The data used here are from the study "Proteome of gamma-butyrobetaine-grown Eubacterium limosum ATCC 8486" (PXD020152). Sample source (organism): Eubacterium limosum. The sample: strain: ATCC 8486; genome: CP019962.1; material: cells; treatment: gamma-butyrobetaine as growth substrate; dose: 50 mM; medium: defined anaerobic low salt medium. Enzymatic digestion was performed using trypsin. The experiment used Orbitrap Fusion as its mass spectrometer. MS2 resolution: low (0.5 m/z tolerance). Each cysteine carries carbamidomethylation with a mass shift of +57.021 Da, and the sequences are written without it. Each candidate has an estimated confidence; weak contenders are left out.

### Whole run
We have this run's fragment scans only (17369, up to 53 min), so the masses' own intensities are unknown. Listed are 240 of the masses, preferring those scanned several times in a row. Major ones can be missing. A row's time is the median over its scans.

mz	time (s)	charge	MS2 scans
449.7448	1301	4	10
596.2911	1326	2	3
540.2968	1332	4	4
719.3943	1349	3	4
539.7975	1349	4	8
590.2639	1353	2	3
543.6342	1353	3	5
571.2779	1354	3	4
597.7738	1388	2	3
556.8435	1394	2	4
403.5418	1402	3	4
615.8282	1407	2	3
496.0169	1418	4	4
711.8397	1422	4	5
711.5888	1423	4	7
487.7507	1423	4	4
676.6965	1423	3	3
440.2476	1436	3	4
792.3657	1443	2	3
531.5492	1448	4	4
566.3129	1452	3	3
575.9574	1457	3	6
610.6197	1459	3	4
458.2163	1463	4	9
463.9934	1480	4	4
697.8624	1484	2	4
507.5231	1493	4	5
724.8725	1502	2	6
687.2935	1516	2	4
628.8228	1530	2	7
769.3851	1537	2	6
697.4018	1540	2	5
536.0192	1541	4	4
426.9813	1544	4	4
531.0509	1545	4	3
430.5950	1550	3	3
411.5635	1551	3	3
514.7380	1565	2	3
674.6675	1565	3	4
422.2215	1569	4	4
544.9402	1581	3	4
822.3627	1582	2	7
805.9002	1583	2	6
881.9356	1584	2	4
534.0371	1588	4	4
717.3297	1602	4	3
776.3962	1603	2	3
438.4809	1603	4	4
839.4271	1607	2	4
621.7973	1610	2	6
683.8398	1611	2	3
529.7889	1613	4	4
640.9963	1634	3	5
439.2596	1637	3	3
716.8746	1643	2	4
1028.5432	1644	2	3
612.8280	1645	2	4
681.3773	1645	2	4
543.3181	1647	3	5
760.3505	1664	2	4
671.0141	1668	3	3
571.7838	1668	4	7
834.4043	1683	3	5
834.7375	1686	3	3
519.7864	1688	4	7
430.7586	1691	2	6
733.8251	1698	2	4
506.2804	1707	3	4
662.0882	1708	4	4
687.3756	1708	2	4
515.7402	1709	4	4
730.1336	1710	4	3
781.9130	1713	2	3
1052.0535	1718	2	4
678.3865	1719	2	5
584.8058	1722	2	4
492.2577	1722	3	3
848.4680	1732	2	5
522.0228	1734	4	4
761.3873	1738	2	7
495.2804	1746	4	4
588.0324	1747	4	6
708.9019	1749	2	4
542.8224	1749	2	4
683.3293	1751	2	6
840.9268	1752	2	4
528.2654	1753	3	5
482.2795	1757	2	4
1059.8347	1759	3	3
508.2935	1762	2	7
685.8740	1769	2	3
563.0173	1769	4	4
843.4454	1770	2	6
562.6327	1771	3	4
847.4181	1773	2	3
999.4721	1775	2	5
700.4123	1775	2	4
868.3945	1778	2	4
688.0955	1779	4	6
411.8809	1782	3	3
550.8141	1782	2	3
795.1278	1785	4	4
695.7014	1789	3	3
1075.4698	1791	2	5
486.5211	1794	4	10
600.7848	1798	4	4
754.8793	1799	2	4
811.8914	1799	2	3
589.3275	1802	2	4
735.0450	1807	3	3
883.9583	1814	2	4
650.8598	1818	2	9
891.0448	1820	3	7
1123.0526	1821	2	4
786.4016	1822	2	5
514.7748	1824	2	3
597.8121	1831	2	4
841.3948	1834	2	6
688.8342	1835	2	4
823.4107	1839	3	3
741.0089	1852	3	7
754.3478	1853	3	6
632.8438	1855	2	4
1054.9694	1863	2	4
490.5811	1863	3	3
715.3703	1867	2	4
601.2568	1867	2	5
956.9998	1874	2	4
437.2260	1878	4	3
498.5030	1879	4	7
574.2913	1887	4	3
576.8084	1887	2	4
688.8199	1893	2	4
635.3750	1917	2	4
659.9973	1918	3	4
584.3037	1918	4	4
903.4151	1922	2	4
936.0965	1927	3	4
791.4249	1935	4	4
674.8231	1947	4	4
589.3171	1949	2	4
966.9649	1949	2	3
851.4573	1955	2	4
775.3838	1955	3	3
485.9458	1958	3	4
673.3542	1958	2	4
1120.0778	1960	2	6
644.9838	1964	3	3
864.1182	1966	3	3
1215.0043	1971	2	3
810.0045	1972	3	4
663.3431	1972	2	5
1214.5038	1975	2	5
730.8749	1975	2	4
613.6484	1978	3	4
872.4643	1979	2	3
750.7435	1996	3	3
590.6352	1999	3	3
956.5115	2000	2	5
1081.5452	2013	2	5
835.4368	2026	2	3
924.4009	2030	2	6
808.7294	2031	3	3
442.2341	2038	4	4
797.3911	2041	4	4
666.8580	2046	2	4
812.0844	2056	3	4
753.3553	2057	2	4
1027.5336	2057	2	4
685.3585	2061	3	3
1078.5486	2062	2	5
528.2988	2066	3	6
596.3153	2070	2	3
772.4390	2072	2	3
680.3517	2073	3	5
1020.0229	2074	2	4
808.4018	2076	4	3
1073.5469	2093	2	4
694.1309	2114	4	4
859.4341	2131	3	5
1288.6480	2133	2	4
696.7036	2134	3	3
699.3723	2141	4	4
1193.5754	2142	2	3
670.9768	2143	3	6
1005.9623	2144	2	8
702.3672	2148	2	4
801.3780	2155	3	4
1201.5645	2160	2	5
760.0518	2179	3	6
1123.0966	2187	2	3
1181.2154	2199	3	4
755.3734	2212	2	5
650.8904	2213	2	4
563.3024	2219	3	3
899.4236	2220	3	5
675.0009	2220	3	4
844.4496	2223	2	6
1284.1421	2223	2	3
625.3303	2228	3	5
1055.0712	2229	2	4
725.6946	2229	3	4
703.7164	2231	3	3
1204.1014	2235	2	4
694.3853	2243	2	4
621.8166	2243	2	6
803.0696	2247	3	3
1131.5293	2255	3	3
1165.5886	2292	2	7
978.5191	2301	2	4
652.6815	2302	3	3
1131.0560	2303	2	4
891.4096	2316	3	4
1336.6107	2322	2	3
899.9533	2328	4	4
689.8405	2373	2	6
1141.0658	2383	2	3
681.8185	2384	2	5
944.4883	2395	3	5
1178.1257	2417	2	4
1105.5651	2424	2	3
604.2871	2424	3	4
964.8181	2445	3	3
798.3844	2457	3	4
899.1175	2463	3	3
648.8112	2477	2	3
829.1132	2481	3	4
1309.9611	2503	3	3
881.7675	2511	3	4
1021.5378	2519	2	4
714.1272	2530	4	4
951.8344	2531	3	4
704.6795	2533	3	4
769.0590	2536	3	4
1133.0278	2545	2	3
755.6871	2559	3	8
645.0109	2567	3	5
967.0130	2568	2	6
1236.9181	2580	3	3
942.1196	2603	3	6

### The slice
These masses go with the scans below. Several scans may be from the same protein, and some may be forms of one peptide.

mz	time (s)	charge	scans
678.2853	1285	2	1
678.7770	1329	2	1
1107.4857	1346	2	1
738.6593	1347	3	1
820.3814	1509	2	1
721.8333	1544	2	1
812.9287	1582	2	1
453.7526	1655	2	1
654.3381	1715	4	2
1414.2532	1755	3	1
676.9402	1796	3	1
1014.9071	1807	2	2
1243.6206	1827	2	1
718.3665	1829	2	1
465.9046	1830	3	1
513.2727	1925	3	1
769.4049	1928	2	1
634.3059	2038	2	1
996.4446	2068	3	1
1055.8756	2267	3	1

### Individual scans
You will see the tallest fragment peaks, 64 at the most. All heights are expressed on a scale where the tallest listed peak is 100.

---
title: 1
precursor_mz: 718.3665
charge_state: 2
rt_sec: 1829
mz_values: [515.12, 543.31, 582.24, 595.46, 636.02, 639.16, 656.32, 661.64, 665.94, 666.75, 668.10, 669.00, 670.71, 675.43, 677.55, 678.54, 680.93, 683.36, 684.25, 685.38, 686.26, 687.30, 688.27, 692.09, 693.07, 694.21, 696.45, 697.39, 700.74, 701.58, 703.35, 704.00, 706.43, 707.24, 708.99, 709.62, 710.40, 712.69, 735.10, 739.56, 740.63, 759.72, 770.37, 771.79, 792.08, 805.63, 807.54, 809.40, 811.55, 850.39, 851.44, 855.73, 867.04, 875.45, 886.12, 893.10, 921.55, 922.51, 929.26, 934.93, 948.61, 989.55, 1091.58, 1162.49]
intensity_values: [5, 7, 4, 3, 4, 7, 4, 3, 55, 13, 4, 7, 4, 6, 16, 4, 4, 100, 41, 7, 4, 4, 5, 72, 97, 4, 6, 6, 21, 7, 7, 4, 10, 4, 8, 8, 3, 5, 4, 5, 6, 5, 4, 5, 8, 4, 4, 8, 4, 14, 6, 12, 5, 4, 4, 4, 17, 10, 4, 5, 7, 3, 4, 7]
Peak identities:
| m/z | ion |
|---|---|
| 921.55 | y9 |
| 850.39 | y8 |
| 922.51 | y9 isotope |
| 706.43 | y6 |
| 709.62 | precursor-H2O^2 |
| 543.31 | y5 |
| 851.44 | y8 isotope |
| 515.12 | b5 |
| 707.24 | y6 isotope |
| 1091.58 | y11 |
| 875.45 | b9-H2O |
Peptide matches:
#1 WSAGLAGSYPDIAK (confidence 0.90)
Source protein: AI-2E family transporter (PTZ04_05065, A0ABT5UL30)

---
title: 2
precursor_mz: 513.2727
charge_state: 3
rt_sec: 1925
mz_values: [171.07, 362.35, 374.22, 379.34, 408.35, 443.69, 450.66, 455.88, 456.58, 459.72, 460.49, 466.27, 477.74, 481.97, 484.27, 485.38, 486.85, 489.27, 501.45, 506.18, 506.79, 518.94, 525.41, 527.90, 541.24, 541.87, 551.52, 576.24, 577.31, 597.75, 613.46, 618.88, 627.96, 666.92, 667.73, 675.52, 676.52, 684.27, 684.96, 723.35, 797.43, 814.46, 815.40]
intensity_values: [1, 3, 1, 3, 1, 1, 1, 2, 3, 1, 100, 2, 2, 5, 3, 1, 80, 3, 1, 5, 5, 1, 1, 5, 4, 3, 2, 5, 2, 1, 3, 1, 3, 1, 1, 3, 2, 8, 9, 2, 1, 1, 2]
Peak identities:
| m/z | ion |
|---|---|
| 684.27 | y12^2 |
| 527.90 | y9^2 |
| 576.24 | y5 |
| 481.97 | b9^2 |
| 362.35 | y6^2 |
| 627.96 | y11^2 |
| 484.27 | b5 |
| 489.27 | y4 |
| 723.35 | y6 |
| 815.40 | b8 |
Peptide matches:
#1 AVITVPAYFSDAQR (confidence 0.90)
Source protein: Chaperone protein DnaK (dnaK, A0AAC9QTZ0)

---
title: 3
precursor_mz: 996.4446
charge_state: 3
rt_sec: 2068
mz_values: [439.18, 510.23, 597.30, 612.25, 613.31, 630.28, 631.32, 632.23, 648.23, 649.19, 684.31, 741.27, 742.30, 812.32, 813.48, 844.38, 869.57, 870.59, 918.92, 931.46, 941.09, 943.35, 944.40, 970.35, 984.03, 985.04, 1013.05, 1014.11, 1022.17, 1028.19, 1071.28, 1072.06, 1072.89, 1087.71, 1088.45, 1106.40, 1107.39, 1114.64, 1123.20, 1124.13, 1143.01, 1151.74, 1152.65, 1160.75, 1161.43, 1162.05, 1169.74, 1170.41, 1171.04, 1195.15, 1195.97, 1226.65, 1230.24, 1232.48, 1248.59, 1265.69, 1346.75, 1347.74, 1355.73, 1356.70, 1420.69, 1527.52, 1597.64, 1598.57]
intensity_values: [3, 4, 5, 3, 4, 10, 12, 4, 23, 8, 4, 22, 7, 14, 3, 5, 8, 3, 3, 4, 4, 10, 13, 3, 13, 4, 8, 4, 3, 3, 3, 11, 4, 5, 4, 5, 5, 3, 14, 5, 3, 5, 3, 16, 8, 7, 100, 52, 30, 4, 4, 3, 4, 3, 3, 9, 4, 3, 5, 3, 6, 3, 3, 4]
Peak identities: none
Peptide matches: no peptide assigned

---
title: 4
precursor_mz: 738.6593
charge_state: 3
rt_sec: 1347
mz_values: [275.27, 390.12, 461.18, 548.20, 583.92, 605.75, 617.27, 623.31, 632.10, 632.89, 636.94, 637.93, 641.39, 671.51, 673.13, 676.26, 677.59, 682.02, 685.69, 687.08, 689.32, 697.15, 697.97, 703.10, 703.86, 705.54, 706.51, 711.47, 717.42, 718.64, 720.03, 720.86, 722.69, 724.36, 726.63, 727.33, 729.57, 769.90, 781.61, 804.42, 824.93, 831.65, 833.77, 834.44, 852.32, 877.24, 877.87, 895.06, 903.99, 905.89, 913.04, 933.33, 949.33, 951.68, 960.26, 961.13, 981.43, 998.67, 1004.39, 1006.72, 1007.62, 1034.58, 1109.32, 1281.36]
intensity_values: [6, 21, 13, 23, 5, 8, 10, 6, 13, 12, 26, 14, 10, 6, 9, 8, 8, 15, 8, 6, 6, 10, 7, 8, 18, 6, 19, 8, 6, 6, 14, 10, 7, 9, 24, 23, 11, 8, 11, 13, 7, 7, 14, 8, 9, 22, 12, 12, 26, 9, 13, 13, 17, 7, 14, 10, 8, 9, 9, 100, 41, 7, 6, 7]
Peak identities:
| m/z | ion |
|---|---|
| 903.99 | b16-H2O^2 |
| 548.20 | y5 |
| 877.24 | b15^2 |
| 390.12 | y3 |
| 682.02 | y12^2 |
| 960.26 | y17^2 |
| 833.77 | b14^2 |
| 461.18 | y4 |
| 933.33 | y8 |
| 804.42 | y7 |
| 913.04 | b16^2 |
| 781.61 | y14^2 |
| 641.39 | b11^2 |
| 617.27 | y11^2 |
| 1004.39 | y9 |
| 852.32 | b7 |
| 724.36 | b6 |
| 676.26 | y6 |
| 605.75 | b10^2 |
| 981.43 | b8 |
| 769.90 | b13^2 |
| 824.93 | b14-H2O^2 |
| 1281.36 | b11 |
| 1034.58 | b18^2 |
| 1109.32 | b9 |
Peptide matches:
#1 MYEQTAQEQTAEQQSADQK (confidence 0.99)
Source protein: Chaperone protein DnaK (dnaK, A0AAC9QTZ0)

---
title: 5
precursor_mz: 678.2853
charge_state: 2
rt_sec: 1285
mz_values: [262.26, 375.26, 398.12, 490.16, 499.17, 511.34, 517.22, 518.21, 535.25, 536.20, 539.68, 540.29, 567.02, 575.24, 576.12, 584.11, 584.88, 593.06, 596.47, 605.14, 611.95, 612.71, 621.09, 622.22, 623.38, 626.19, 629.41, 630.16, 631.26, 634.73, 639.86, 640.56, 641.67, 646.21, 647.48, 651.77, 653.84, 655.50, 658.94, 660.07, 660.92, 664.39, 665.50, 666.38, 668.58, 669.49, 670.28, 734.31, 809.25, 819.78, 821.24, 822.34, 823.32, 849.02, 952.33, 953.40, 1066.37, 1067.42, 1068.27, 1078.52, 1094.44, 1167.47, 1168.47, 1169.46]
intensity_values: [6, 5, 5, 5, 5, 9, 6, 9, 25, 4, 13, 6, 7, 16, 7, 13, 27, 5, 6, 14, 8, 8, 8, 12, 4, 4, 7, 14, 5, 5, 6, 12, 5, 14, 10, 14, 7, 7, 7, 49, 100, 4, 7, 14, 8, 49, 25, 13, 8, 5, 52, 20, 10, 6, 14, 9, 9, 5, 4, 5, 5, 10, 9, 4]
Peak identities:
| m/z | ion |
|---|---|
| 821.24 | y7 |
| 669.49 | precursor-H2O^2 |
| 535.25 | b5 |
| 822.34 | y7 isotope |
| 575.24 | y10-H2O^2 |
| 605.14 | y5 or b6-NH3 |
| 952.33 | y8 |
| 584.11 | y10^2 |
| 734.31 | y6 |
| 622.22 | b6 |
| 1167.47 | y10 |
| 518.21 | b5-NH3 |
| 1066.37 | y9 |
| 953.40 | y8 isotope |
| 1168.47 | y10 isotope |
| 517.22 | b5-H2O |
| 1067.42 | y9 isotope |
| 1094.44 | b10 |
| 634.73 | y11^2 |
| 375.26 | y3 |
| 490.16 | y4 |
| 536.20 | b5 isotope |
| 623.38 | b6 isotope |
Peptide matches:
#1 STTNMSEDDIDK (confidence 0.99)
Source protein: Chaperone protein DnaK (dnaK, A0AAC9QTZ0)

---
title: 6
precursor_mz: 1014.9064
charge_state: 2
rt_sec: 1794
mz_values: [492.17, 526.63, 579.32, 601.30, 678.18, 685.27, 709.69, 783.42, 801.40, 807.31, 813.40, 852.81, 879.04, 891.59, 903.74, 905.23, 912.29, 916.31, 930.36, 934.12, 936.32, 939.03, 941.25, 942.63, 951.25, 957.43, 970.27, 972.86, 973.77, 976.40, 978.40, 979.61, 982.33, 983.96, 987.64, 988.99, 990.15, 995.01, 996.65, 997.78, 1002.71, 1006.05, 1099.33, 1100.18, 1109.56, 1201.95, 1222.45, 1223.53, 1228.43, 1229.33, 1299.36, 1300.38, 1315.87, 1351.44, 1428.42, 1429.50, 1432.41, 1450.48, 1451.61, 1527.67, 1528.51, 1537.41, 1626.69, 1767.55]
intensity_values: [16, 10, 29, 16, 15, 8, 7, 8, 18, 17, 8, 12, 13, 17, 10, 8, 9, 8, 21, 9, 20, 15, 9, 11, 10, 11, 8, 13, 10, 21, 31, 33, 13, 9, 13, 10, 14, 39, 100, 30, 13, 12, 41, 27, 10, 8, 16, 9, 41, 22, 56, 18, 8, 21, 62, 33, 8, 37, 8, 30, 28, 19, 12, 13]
Peak identities:
| m/z | ion |
|---|---|
| 1428.42 | y12 |
| 1299.36 | y11 |
| 1228.43 | y10 |
| 1099.33 | y9 |
| 1450.48 | b13 |
| 1429.50 | y12 isotope |
| 1527.67 | y13 |
| 579.32 | y5 |
| 1528.51 | y13 isotope |
| 1100.18 | y9 isotope |
| 1229.33 | y10 isotope |
| 930.36 | b9 |
| 1351.44 | b12 |
| 936.32 | y8 |
| 1537.41 | b14 |
| 801.40 | b8 |
| 1300.38 | y11 isotope |
| 807.31 | y7 |
| 601.30 | b6 |
| 1222.45 | b11 |
| 492.17 | y4 |
| 678.18 | y6 |
| 1767.55 | b16 |
| 1006.05 | precursor-H2O^2 |
| 1626.69 | y14 |
| 912.29 | b9-H2O |
| 1223.53 | b11 isotope |
| 1451.61 | b13 isotope |
| 783.42 | b8-H2O |
| 1432.41 | b13-H2O |
Peptide matches:
#1 GDDDVVEAEYEEVSDDDK (confidence 0.99)
Source protein: Chaperone protein DnaK (dnaK, A0AAC9QTZ0)

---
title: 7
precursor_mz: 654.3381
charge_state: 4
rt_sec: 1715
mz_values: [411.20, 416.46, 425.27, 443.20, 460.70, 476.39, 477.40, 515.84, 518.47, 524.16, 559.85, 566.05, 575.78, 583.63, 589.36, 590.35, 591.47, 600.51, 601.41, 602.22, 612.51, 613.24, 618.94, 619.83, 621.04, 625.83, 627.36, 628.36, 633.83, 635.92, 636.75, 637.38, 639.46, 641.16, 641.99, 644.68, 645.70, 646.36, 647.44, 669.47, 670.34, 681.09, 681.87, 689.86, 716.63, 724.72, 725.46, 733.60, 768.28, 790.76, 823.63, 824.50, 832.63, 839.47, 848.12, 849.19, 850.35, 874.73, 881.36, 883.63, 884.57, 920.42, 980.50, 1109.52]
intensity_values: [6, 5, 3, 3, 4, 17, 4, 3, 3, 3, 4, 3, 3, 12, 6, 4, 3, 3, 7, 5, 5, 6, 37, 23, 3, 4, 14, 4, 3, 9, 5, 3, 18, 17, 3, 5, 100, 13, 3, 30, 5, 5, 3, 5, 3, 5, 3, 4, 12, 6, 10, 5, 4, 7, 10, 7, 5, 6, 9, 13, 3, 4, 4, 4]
Peak identities:
| m/z | ion |
|---|---|
| 618.94 | y11^2 |
| 669.47 | y12^2 |
| 639.46 | b12^2 |
| 476.39 | y8^2 |
| 883.63 | y16^2 |
| 823.63 | b16-H2O^2 or y23-H2O^3 |
| 848.12 | y15^2 |
| 920.42 | b9 |
| 443.20 | b4 |
Peptide matches:
#1 KSQVFSTAADNQTAVDIHVLQGER (confidence 0.99)
Source protein: Chaperone protein DnaK (dnaK, A0AAC9QTZ0)

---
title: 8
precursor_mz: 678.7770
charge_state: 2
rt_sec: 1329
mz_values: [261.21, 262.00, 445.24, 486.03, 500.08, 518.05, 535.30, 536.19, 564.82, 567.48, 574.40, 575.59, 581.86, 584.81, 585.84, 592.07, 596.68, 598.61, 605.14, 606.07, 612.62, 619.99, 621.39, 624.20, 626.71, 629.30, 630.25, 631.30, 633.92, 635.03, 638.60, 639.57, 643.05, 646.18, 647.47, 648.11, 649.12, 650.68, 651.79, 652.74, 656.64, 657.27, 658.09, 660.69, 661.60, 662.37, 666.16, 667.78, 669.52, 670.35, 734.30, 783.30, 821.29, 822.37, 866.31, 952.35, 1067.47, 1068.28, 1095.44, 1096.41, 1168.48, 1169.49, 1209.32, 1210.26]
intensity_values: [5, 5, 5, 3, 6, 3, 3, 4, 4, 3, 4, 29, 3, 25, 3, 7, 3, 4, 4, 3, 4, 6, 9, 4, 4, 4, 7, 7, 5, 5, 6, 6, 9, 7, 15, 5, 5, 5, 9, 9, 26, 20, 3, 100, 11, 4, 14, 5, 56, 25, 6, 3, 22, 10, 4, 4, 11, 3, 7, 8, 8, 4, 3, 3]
Peak identities:
| m/z | ion |
|---|---|
| 669.52 | precursor-H2O^2 |
| 584.81 | y10^2 |
| 821.29 | y7 |
| 1067.47 | y9 |
| 822.37 | y7 isotope |
| 1168.48 | y10 |
| 1095.44 | b10 |
| 952.35 | y8 |
| 536.19 | b5 |
| 1169.49 | y10 isotope |
| 1068.28 | y9 isotope |
Peptide matches:
#1 STTN(deam)MSEDDIDK (confidence 0.99)
Source protein: Chaperone protein DnaK (dnaK, A0AAC9QTZ0)

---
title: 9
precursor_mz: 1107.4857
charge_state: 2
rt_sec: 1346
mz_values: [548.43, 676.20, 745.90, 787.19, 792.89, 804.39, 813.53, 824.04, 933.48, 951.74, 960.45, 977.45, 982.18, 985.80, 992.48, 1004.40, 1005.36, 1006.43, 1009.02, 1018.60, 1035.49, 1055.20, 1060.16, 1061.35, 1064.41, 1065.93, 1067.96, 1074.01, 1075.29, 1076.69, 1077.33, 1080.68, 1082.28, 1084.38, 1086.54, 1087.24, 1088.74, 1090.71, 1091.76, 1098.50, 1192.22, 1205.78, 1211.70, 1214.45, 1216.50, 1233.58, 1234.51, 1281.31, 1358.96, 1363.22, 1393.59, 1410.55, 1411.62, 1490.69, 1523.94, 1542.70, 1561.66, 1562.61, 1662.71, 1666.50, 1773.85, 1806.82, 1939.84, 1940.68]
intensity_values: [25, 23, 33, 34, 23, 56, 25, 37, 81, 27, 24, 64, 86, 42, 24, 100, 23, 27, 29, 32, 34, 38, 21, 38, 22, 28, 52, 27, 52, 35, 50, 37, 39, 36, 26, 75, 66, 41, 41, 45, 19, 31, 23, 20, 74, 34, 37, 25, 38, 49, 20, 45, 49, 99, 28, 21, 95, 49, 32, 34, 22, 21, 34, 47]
The same neutral mass as scan 4, at another charge and at about the same time. Shared peaks include scan 4's y5, y6, y7, y8, y9 and y17^2.
Peak identities:
| m/z | ion |
|---|---|
| 1004.40 | y9 |
| 1490.69 | y13 |
| 1561.66 | y14 |
| 933.48 | y8 |
| 804.39 | y7 |
| 1411.62 | b12 isotope |
| 1562.61 | y14 isotope |
| 1940.68 | b17 isotope |
| 1410.55 | b12 |
| 1098.50 | precursor-H2O^2 |
| 1233.58 | y11 |
| 1939.84 | b17 |
| 745.90 | y13^2 |
| 1662.71 | y15 |
| 548.43 | y5 |
| 960.45 | y17^2 |
| 676.20 | y6 |
| 1005.36 | y9 isotope |
| 1773.85 | y16-NH3 |
| 1806.82 | b16-H2O |
| 1393.59 | b12-NH3 |
Peptide matches:
#1 MYEQTAQEQTAEQQSADQK (confidence 0.99)
Source protein: Chaperone protein DnaK (dnaK, A0AAC9QTZ0)

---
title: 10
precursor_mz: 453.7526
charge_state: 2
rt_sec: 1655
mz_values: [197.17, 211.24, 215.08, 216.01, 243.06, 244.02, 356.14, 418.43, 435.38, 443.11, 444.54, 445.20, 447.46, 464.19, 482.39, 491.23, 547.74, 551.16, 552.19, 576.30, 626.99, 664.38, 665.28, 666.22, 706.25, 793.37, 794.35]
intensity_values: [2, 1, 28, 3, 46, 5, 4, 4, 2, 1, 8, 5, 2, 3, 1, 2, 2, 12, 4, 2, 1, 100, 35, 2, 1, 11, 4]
Peak identities:
| m/z | ion |
|---|---|
| 664.38 | y6 |
| 243.06 | b2 |
| 665.28 | y6 isotope |
| 215.08 | a2 |
| 551.16 | y5 |
| 793.37 | y7 |
| 444.54 | precursor-H2O^2 |
| 356.14 | b3 |
| 552.19 | y5 isotope |
| 794.35 | y7 isotope |
| 464.19 | y4 |
Peptide matches:
#1 IELSSVMK (confidence 0.99)
Source protein: Chaperone protein DnaK (dnaK, A0AAC9QTZ0)

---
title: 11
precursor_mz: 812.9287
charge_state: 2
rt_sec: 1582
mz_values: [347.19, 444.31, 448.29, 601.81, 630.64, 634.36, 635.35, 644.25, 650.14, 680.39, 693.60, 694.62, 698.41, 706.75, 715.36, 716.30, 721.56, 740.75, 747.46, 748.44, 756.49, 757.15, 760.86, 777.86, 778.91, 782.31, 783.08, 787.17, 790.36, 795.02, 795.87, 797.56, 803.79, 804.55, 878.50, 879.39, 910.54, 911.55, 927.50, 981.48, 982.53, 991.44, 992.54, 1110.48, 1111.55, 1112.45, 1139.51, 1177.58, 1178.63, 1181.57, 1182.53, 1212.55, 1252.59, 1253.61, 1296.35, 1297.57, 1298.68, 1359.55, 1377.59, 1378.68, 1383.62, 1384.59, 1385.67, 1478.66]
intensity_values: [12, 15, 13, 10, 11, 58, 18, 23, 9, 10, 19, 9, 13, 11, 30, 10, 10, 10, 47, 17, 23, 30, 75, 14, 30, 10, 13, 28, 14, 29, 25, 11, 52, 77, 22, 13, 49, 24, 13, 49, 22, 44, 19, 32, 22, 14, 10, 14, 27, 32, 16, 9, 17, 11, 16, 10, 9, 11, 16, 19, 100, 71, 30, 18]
Peak identities:
| m/z | ion |
|---|---|
| 1383.62 | y13 |
| 1384.59 | y13 isotope |
| 634.36 | y6 |
| 803.79 | precursor-H2O^2 |
| 981.48 | y9 |
| 910.54 | y8 |
| 747.46 | y7 |
| 991.44 | b9 |
| 1181.57 | y11 |
| 1110.48 | y10 |
| 715.36 | b7 |
| 911.55 | y8 isotope |
| 644.25 | b6 |
| 756.49 | y14^2 |
| 1111.55 | y10 isotope |
| 982.53 | y9 isotope |
| 878.50 | b8 |
| 992.54 | b9 isotope |
| 1478.66 | b14 |
| 635.35 | y6 isotope |
| 748.44 | y7 isotope |
| 1182.53 | y11 isotope |
| 1377.59 | b13 |
| 444.31 | b4 |
| 1177.58 | b11 |
| 879.39 | b8 isotope |
| 448.29 | y4 |
| 347.19 | y3 |
| 1359.55 | b13-H2O |
| 716.30 | b7 isotope |
Peptide matches:
#1 LKSDAEAYLGETVTK (confidence 0.99)
Source protein: Chaperone protein DnaK (dnaK, A0AAC9QTZ0)

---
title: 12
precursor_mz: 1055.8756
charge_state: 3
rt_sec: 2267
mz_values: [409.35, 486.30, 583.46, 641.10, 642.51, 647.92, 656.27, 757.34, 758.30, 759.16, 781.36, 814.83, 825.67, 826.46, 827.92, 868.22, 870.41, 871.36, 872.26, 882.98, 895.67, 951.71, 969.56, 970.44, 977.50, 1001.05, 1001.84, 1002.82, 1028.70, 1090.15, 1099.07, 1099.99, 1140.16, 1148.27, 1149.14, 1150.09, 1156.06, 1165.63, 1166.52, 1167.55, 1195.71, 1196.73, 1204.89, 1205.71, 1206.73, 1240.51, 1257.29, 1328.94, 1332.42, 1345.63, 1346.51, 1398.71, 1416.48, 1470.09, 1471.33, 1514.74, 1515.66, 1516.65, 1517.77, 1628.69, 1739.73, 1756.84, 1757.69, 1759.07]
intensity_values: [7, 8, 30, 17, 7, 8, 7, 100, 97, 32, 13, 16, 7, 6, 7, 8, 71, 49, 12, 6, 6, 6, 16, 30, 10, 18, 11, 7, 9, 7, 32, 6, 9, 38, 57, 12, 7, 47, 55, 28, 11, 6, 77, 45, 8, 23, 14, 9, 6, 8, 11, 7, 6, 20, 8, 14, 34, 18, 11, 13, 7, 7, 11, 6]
Peak identities:
| m/z | ion |
|---|---|
| 757.34 | y7 |
| 1204.89 | b24^2 |
| 870.41 | y8 |
| 871.36 | y8 isotope |
| 1165.63 | y11 |
| 1148.27 | b23^2 |
| 1515.66 | b15 |
| 1099.07 | b22^2 |
| 583.46 | y11^2 |
| 1470.09 | y29^2 |
| 1516.65 | b15 isotope |
| 1001.05 | b20^2 |
| 814.83 | b16^2 |
| 969.56 | y9 |
| 1346.51 | b27^2 |
| 647.92 | y12^2 |
| 1345.63 | b13 |
| 1090.15 | b22-H2O^2 |
| 1398.71 | b14-H2O |
Peptide matches:
#1 IIGIDLGTTN(deam)SCVAVLEGGEPVVIPNAEGNR (confidence 0.70)
#2 another sequence or form (confidence 0.30)
Source protein: Chaperone protein DnaK (dnaK, A0AAC9QTZ0), if the peptide is right

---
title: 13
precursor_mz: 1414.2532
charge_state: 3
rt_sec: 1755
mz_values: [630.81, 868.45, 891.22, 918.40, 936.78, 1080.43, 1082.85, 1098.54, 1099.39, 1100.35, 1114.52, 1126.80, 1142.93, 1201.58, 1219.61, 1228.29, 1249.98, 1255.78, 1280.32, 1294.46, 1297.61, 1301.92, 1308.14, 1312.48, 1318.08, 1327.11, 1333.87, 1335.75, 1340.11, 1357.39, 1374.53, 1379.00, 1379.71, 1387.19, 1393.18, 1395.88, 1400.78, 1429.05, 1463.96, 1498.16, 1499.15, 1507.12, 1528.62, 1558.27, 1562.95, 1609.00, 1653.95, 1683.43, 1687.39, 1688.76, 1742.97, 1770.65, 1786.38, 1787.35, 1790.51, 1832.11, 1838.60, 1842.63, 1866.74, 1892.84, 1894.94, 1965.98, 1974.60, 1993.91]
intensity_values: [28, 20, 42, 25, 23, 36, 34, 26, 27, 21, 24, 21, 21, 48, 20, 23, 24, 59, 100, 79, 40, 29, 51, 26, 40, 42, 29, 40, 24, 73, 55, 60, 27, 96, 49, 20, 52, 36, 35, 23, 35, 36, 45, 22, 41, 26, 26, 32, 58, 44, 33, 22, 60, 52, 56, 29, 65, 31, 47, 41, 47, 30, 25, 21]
Peak identities:
| m/z | ion |
|---|---|
| 1357.39 | b24^2 |
| 1786.38 | y32^2 |
| 1297.61 | b11 |
| 1507.12 | b27^2 |
| 1099.39 | y9 |
| 918.40 | y8-H2O |
| 1249.98 | b22^2 |
| 1228.29 | y10 |
| 1558.27 | y28^2 |
| 1142.93 | y20^2 |
| 1100.35 | y9 isotope |
| 868.45 | b7 |
Peptide matches:
#1 M(ox)YEQTAQEQTAEQQSADQKGDDDVVEAEYEEVSDDDK at M+1 (confidence 0.50)
#2 M(ox)YEQTAQEQ(deam)TAEQQSADQKGDDDVVEAEYEEVSDDDK (confidence 0.15)
#3 M(ox)YEQTAQEQTAEQQ(deam)SADQKGDDDVVEAEYEEVSDDDK (confidence 0.10)
#4 M(ox)YEQTAQEQTAEQ(deam)QSADQKGDDDVVEAEYEEVSDDDK (confidence 0.05)
#5 another sequence or form (confidence 0.20)
Source protein: Chaperone protein DnaK (dnaK, A0AAC9QTZ0), if the peptide is right

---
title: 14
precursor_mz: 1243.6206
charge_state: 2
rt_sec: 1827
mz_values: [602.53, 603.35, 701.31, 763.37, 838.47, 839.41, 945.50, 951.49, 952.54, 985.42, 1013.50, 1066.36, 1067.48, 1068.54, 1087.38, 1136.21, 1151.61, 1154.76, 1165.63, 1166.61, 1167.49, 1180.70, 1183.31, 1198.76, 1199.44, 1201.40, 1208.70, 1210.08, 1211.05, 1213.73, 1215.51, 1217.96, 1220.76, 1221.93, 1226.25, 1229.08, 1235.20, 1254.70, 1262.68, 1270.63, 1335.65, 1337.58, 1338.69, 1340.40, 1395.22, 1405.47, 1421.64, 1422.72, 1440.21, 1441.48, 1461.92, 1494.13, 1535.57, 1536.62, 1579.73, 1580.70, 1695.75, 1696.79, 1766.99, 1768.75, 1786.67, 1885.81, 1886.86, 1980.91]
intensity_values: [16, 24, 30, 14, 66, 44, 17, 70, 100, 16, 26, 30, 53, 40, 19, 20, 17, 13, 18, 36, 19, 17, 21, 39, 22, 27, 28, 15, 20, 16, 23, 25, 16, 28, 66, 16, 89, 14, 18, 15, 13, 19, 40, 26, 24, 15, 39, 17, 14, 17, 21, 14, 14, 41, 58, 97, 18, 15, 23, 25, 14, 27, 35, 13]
Peak identities:
| m/z | ion |
|---|---|
| 951.49 | y8 |
| 838.47 | y7 |
| 1579.73 | y14 |
| 839.41 | y7 isotope |
| 1066.36 | y9 |
| 701.31 | y6 |
| 1768.75 | b17-NH3 |
| 1136.21 | y21^2 |
| 1337.58 | y12 |
| 1165.63 | y10 |
| 1535.57 | b15 |
| 1980.91 | b19-NH3 |
Peptide matches:
#1 SQVFSTAADNQTAVDIHVLQGER (confidence 0.90)
Source protein: Chaperone protein DnaK (dnaK, A0AAC9QTZ0)

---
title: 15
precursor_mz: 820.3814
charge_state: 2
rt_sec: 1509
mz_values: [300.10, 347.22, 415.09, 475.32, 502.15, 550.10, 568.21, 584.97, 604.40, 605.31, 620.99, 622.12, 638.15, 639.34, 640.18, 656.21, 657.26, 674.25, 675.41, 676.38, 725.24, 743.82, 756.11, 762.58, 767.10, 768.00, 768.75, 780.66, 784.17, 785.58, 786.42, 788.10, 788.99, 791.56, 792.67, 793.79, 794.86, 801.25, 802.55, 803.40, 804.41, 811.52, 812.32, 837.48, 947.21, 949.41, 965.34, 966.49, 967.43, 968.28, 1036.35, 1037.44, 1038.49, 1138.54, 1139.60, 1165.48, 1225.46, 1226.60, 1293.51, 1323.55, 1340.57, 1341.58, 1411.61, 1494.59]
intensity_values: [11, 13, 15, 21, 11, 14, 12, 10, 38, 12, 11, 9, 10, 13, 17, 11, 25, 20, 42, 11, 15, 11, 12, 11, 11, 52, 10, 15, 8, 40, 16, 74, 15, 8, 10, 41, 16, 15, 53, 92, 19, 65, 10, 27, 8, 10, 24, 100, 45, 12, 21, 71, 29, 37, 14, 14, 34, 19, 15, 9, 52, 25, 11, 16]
Peak identities:
| m/z | ion |
|---|---|
| 966.49 | y8 |
| 803.40 | y7 |
| 1037.44 | y9 |
| 811.52 | precursor-H2O^2 |
| 1340.57 | y12 |
| 967.43 | y8 isotope |
| 675.41 | y6 |
| 604.40 | y5 |
| 1138.54 | y10 |
| 1225.46 | y11 |
| 1038.49 | y9 isotope |
| 837.48 | b8 |
| 657.26 | b7-NH3 or y6-H2O |
| 1341.58 | y12 isotope |
| 965.34 | b9 |
| 1036.35 | b10 |
| 475.32 | y4 |
| 674.25 | b7 |
| 804.41 | y7 isotope |
| 1226.60 | y11 isotope |
| 415.09 | b4 |
| 1293.51 | b12 |
| 1165.48 | b11 |
| 1139.60 | y10 isotope |
| 347.22 | y3 |
| 605.31 | y5 isotope |
| 502.15 | b5 |
| 1411.61 | y13 |
| 676.38 | y6 isotope |
| 300.10 | b3 |
| 656.21 | b7-H2O |
| 949.41 | y8-NH3 |
| 1323.55 | y12-NH3 |
Peptide matches:
#1 NNADSTAYQAEQSLK (confidence 0.99)
Source protein: Chaperone protein DnaK (dnaK, A0AAC9QTZ0)

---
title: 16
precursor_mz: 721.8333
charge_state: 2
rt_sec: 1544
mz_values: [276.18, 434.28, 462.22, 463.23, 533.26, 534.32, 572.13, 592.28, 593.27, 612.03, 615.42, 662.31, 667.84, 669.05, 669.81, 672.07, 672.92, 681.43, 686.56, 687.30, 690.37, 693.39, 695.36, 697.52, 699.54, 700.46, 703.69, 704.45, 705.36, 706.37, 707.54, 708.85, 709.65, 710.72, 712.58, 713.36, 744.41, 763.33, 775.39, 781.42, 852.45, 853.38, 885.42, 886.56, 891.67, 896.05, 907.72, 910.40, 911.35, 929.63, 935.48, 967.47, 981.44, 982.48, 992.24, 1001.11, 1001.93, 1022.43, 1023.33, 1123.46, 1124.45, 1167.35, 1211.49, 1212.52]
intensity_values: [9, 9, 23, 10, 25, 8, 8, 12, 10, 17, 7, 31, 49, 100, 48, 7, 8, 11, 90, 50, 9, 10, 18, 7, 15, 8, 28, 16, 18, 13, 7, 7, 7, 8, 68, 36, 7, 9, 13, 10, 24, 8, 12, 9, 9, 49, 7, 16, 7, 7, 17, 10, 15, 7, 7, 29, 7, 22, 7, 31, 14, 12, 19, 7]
Peak identities:
| m/z | ion |
|---|---|
| 712.58 | precursor-H2O^2 |
| 1123.46 | y10 |
| 662.31 | y6 |
| 533.26 | y5 |
| 462.22 | y4 |
| 1022.43 | y9 |
| 612.03 | y11^2 |
| 935.48 | y8 |
| 910.40 | b8 |
| 981.44 | b9 |
| 1124.45 | y10 isotope |
| 775.39 | y7 |
| 1167.35 | b11 |
| 781.42 | b7 |
| 693.39 | y12^2 |
| 276.18 | y2 |
| 763.33 | b7-H2O |
| 534.32 | y5 isotope |
| 1023.33 | y9 isotope |
| 911.35 | b8 isotope |
| 982.48 | b9 isotope |
Peptide matches:
#1 GYVTSCIEAGETR (confidence 0.99)
Source protein: N-acetyltransferase (B2M23_14275, A0AAC9QVQ6)

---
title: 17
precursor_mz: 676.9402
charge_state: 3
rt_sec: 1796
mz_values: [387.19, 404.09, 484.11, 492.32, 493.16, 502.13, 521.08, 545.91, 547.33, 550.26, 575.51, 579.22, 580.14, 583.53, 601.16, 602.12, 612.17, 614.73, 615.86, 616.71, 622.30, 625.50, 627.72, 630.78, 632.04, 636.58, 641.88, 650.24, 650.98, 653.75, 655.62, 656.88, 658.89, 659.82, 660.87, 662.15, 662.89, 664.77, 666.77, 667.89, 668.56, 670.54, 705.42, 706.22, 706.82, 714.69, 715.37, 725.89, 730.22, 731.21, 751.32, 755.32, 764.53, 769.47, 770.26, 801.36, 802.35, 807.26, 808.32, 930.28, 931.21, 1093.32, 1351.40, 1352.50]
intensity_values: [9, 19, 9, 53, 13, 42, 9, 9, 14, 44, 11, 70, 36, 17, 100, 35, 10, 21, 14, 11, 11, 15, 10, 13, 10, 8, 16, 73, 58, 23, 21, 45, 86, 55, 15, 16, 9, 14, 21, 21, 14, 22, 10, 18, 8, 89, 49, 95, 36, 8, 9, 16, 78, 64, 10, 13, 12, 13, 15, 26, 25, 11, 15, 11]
The same neutral mass as scan 6, in a different charge state and at about the same time. Shared peaks include scan 6's b6, b8, b9, b12, y4, y5 and y7.
Peak identities:
| m/z | ion |
|---|---|
| 601.16 | b6 |
| 725.89 | b13^2 |
| 714.69 | y12^2 |
| 764.53 | y13^2 |
| 650.24 | y11^2 |
| 579.22 | y5 |
| 769.47 | b14^2 |
| 492.32 | y4 |
| 550.26 | y9^2 |
| 502.13 | b5 |
| 730.22 | b7 |
| 602.12 | b6 isotope |
| 930.28 | b9 |
| 614.73 | y10^2 |
| 404.09 | y7^2 |
| 1351.40 | b12 |
| 547.33 | b10^2 |
| 807.26 | y7 |
| 493.16 | y4 isotope |
| 801.36 | b8 |
| 1352.50 | b12 isotope |
| 1093.32 | b10 |
| 612.17 | b11^2 |
| 484.11 | b5-H2O |
| 731.21 | b7 isotope |
Peptide matches:
#1 GDDDVVEAEYEEVSDDDK (confidence 0.99)
Source protein: Chaperone protein DnaK (dnaK, A0AAC9QTZ0)

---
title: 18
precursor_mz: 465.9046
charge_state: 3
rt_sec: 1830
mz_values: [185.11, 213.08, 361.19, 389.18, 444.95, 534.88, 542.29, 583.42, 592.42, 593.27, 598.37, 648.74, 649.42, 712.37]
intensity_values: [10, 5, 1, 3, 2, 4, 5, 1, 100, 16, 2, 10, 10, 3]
Peak identities:
| m/z | ion |
|---|---|
| 592.42 | y9^2 |
| 648.74 | y10^2 |
| 185.11 | a2 |
| 213.08 | b2 |
| 534.88 | y8^2 |
Peptide matches:
#1 VIDWMAEEFKK (confidence 0.90)
Source protein: Chaperone protein DnaK (dnaK, A0AAC9QTZ0)

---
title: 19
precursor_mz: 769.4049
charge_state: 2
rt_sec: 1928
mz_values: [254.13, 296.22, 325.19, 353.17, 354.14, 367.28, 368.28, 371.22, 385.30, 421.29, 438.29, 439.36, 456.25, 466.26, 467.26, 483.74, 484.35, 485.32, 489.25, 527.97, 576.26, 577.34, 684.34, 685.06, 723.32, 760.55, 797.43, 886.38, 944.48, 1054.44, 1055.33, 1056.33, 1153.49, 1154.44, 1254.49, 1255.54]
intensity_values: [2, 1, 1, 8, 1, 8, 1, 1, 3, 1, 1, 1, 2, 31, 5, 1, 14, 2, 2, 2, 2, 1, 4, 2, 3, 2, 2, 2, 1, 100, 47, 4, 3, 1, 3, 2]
Same neutral mass as scan 2, in a different charge state and at about the same time. Shared peaks include that scan's b5, y4, y5, y6 and y12^2.
Peak identities:
| m/z | ion |
|---|---|
| 1054.44 | y9 |
| 1055.33 | y9 isotope |
| 466.26 | b5-H2O |
| 484.35 | b5 |
| 367.28 | b4-H2O |
| 684.34 | y12^2 |
| 723.32 | y6 |
| 1153.49 | y10 |
| 385.30 | b4 |
| 1254.49 | y11 |
| 489.25 | y4 |
| 485.32 | b5 isotope |
| 576.26 | y5 |
| 797.43 | b8-H2O |
| 1255.54 | y11 isotope |
| 1154.44 | y10 isotope |
| 944.48 | b9-H2O |
| 577.34 | y5 isotope |
| 368.28 | b4-H2O isotope |
Peptide matches:
#1 AVITVPAYFSDAQR (confidence 0.99)
Source protein: Chaperone protein DnaK (dnaK, A0AAC9QTZ0)

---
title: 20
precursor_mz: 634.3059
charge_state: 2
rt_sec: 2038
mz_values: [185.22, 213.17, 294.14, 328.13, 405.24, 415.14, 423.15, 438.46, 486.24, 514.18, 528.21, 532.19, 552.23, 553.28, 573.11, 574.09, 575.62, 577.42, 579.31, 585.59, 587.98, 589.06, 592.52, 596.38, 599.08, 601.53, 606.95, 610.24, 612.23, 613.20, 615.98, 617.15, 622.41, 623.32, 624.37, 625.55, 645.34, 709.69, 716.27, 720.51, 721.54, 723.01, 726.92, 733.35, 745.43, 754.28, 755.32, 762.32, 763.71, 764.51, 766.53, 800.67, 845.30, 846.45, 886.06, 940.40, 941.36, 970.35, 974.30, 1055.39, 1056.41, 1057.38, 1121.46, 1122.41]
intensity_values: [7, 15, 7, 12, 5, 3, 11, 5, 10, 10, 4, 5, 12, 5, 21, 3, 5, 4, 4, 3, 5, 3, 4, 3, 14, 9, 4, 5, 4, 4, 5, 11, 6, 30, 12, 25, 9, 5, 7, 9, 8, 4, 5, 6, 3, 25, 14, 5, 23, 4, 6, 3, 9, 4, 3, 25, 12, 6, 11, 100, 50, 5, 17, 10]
Peak identities:
| m/z | ion |
|---|---|
| 1055.39 | y8 |
| 1056.41 | y8 isotope |
| 623.32 | y5 |
| 625.55 | precursor-H2O^2 |
| 754.28 | y6 |
| 940.40 | y7 |
| 1121.46 | b9 |
| 213.17 | b2 |
| 755.32 | y6 isotope |
| 552.23 | y4 |
| 941.36 | y7 isotope |
| 624.37 | y5 isotope |
| 328.13 | b3 |
| 423.15 | y3 |
| 974.30 | b8 |
| 486.24 | a4 |
| 1122.41 | b9 isotope |
| 514.18 | b4 |
| 645.34 | b5 |
| 845.30 | b7 |
| 716.27 | b6 |
| 185.22 | a2 |
| 294.14 | y2 |
| 405.24 | y3-H2O |
| 553.28 | y4 isotope |
| 528.21 | y8^2 |
| 846.45 | b7 isotope |
Peptide matches:
#1 VIDWMAEEFK (confidence 0.99)
Source protein: Chaperone protein DnaK (dnaK, A0AAC9QTZ0)

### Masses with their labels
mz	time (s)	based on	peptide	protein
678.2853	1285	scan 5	STTNMSEDDIDK	dnaK
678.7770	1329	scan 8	STTN(deam)MSEDDIDK	dnaK
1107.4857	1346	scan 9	MYEQTAQEQTAEQQSADQK	dnaK
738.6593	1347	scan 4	MYEQTAQEQTAEQQSADQK	dnaK
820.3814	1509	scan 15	NNADSTAYQAEQSLK	dnaK
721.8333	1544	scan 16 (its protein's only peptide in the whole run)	GYVTSCIEAGETR	N-acetyltransferase (A0AAC9QVQ6) (rests on one peptide)
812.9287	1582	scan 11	LKSDAEAYLGETVTK	dnaK
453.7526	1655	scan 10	IELSSVMK	dnaK
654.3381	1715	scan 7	KSQVFSTAADNQTAVDIHVLQGER	dnaK
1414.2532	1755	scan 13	M(ox)YEQTAQEQTAEQQSADQKGDDDVVEAEYEEVSDDDK at M+1 (uncertain)	dnaK, if the peptide is right
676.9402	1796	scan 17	GDDDVVEAEYEEVSDDDK	dnaK
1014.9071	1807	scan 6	GDDDVVEAEYEEVSDDDK	dnaK
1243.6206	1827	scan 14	SQVFSTAADNQTAVDIHVLQGER	dnaK
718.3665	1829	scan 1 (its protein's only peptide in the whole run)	WSAGLAGSYPDIAK	AI-2E family transporter (A0ABT5UL30) (rests on one peptide)
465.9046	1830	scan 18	VIDWMAEEFKK	dnaK
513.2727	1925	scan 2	AVITVPAYFSDAQR	dnaK
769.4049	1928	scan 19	AVITVPAYFSDAQR	dnaK
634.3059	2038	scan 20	VIDWMAEEFK	dnaK
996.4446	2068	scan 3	unknown	-
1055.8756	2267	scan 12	IIGIDLGTTN(deam)SCVAVLEGGEPVVIPNAEGNR (uncertain)	dnaK, if the peptide is right

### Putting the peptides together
- Scans 2, 4, 5, 6, 7, 8, 9, 10, 11, 14, 15, 17, 18, 19 and 20: 11 peptides of Chaperone protein DnaK (dnaK, A0AAC9QTZ0). These scans cover residues 101-129, 209-219, 244-251, 395-418, 476-487, 510-524 and 575-611 of its 611 residues. Scans 12 and 13 may belong here too.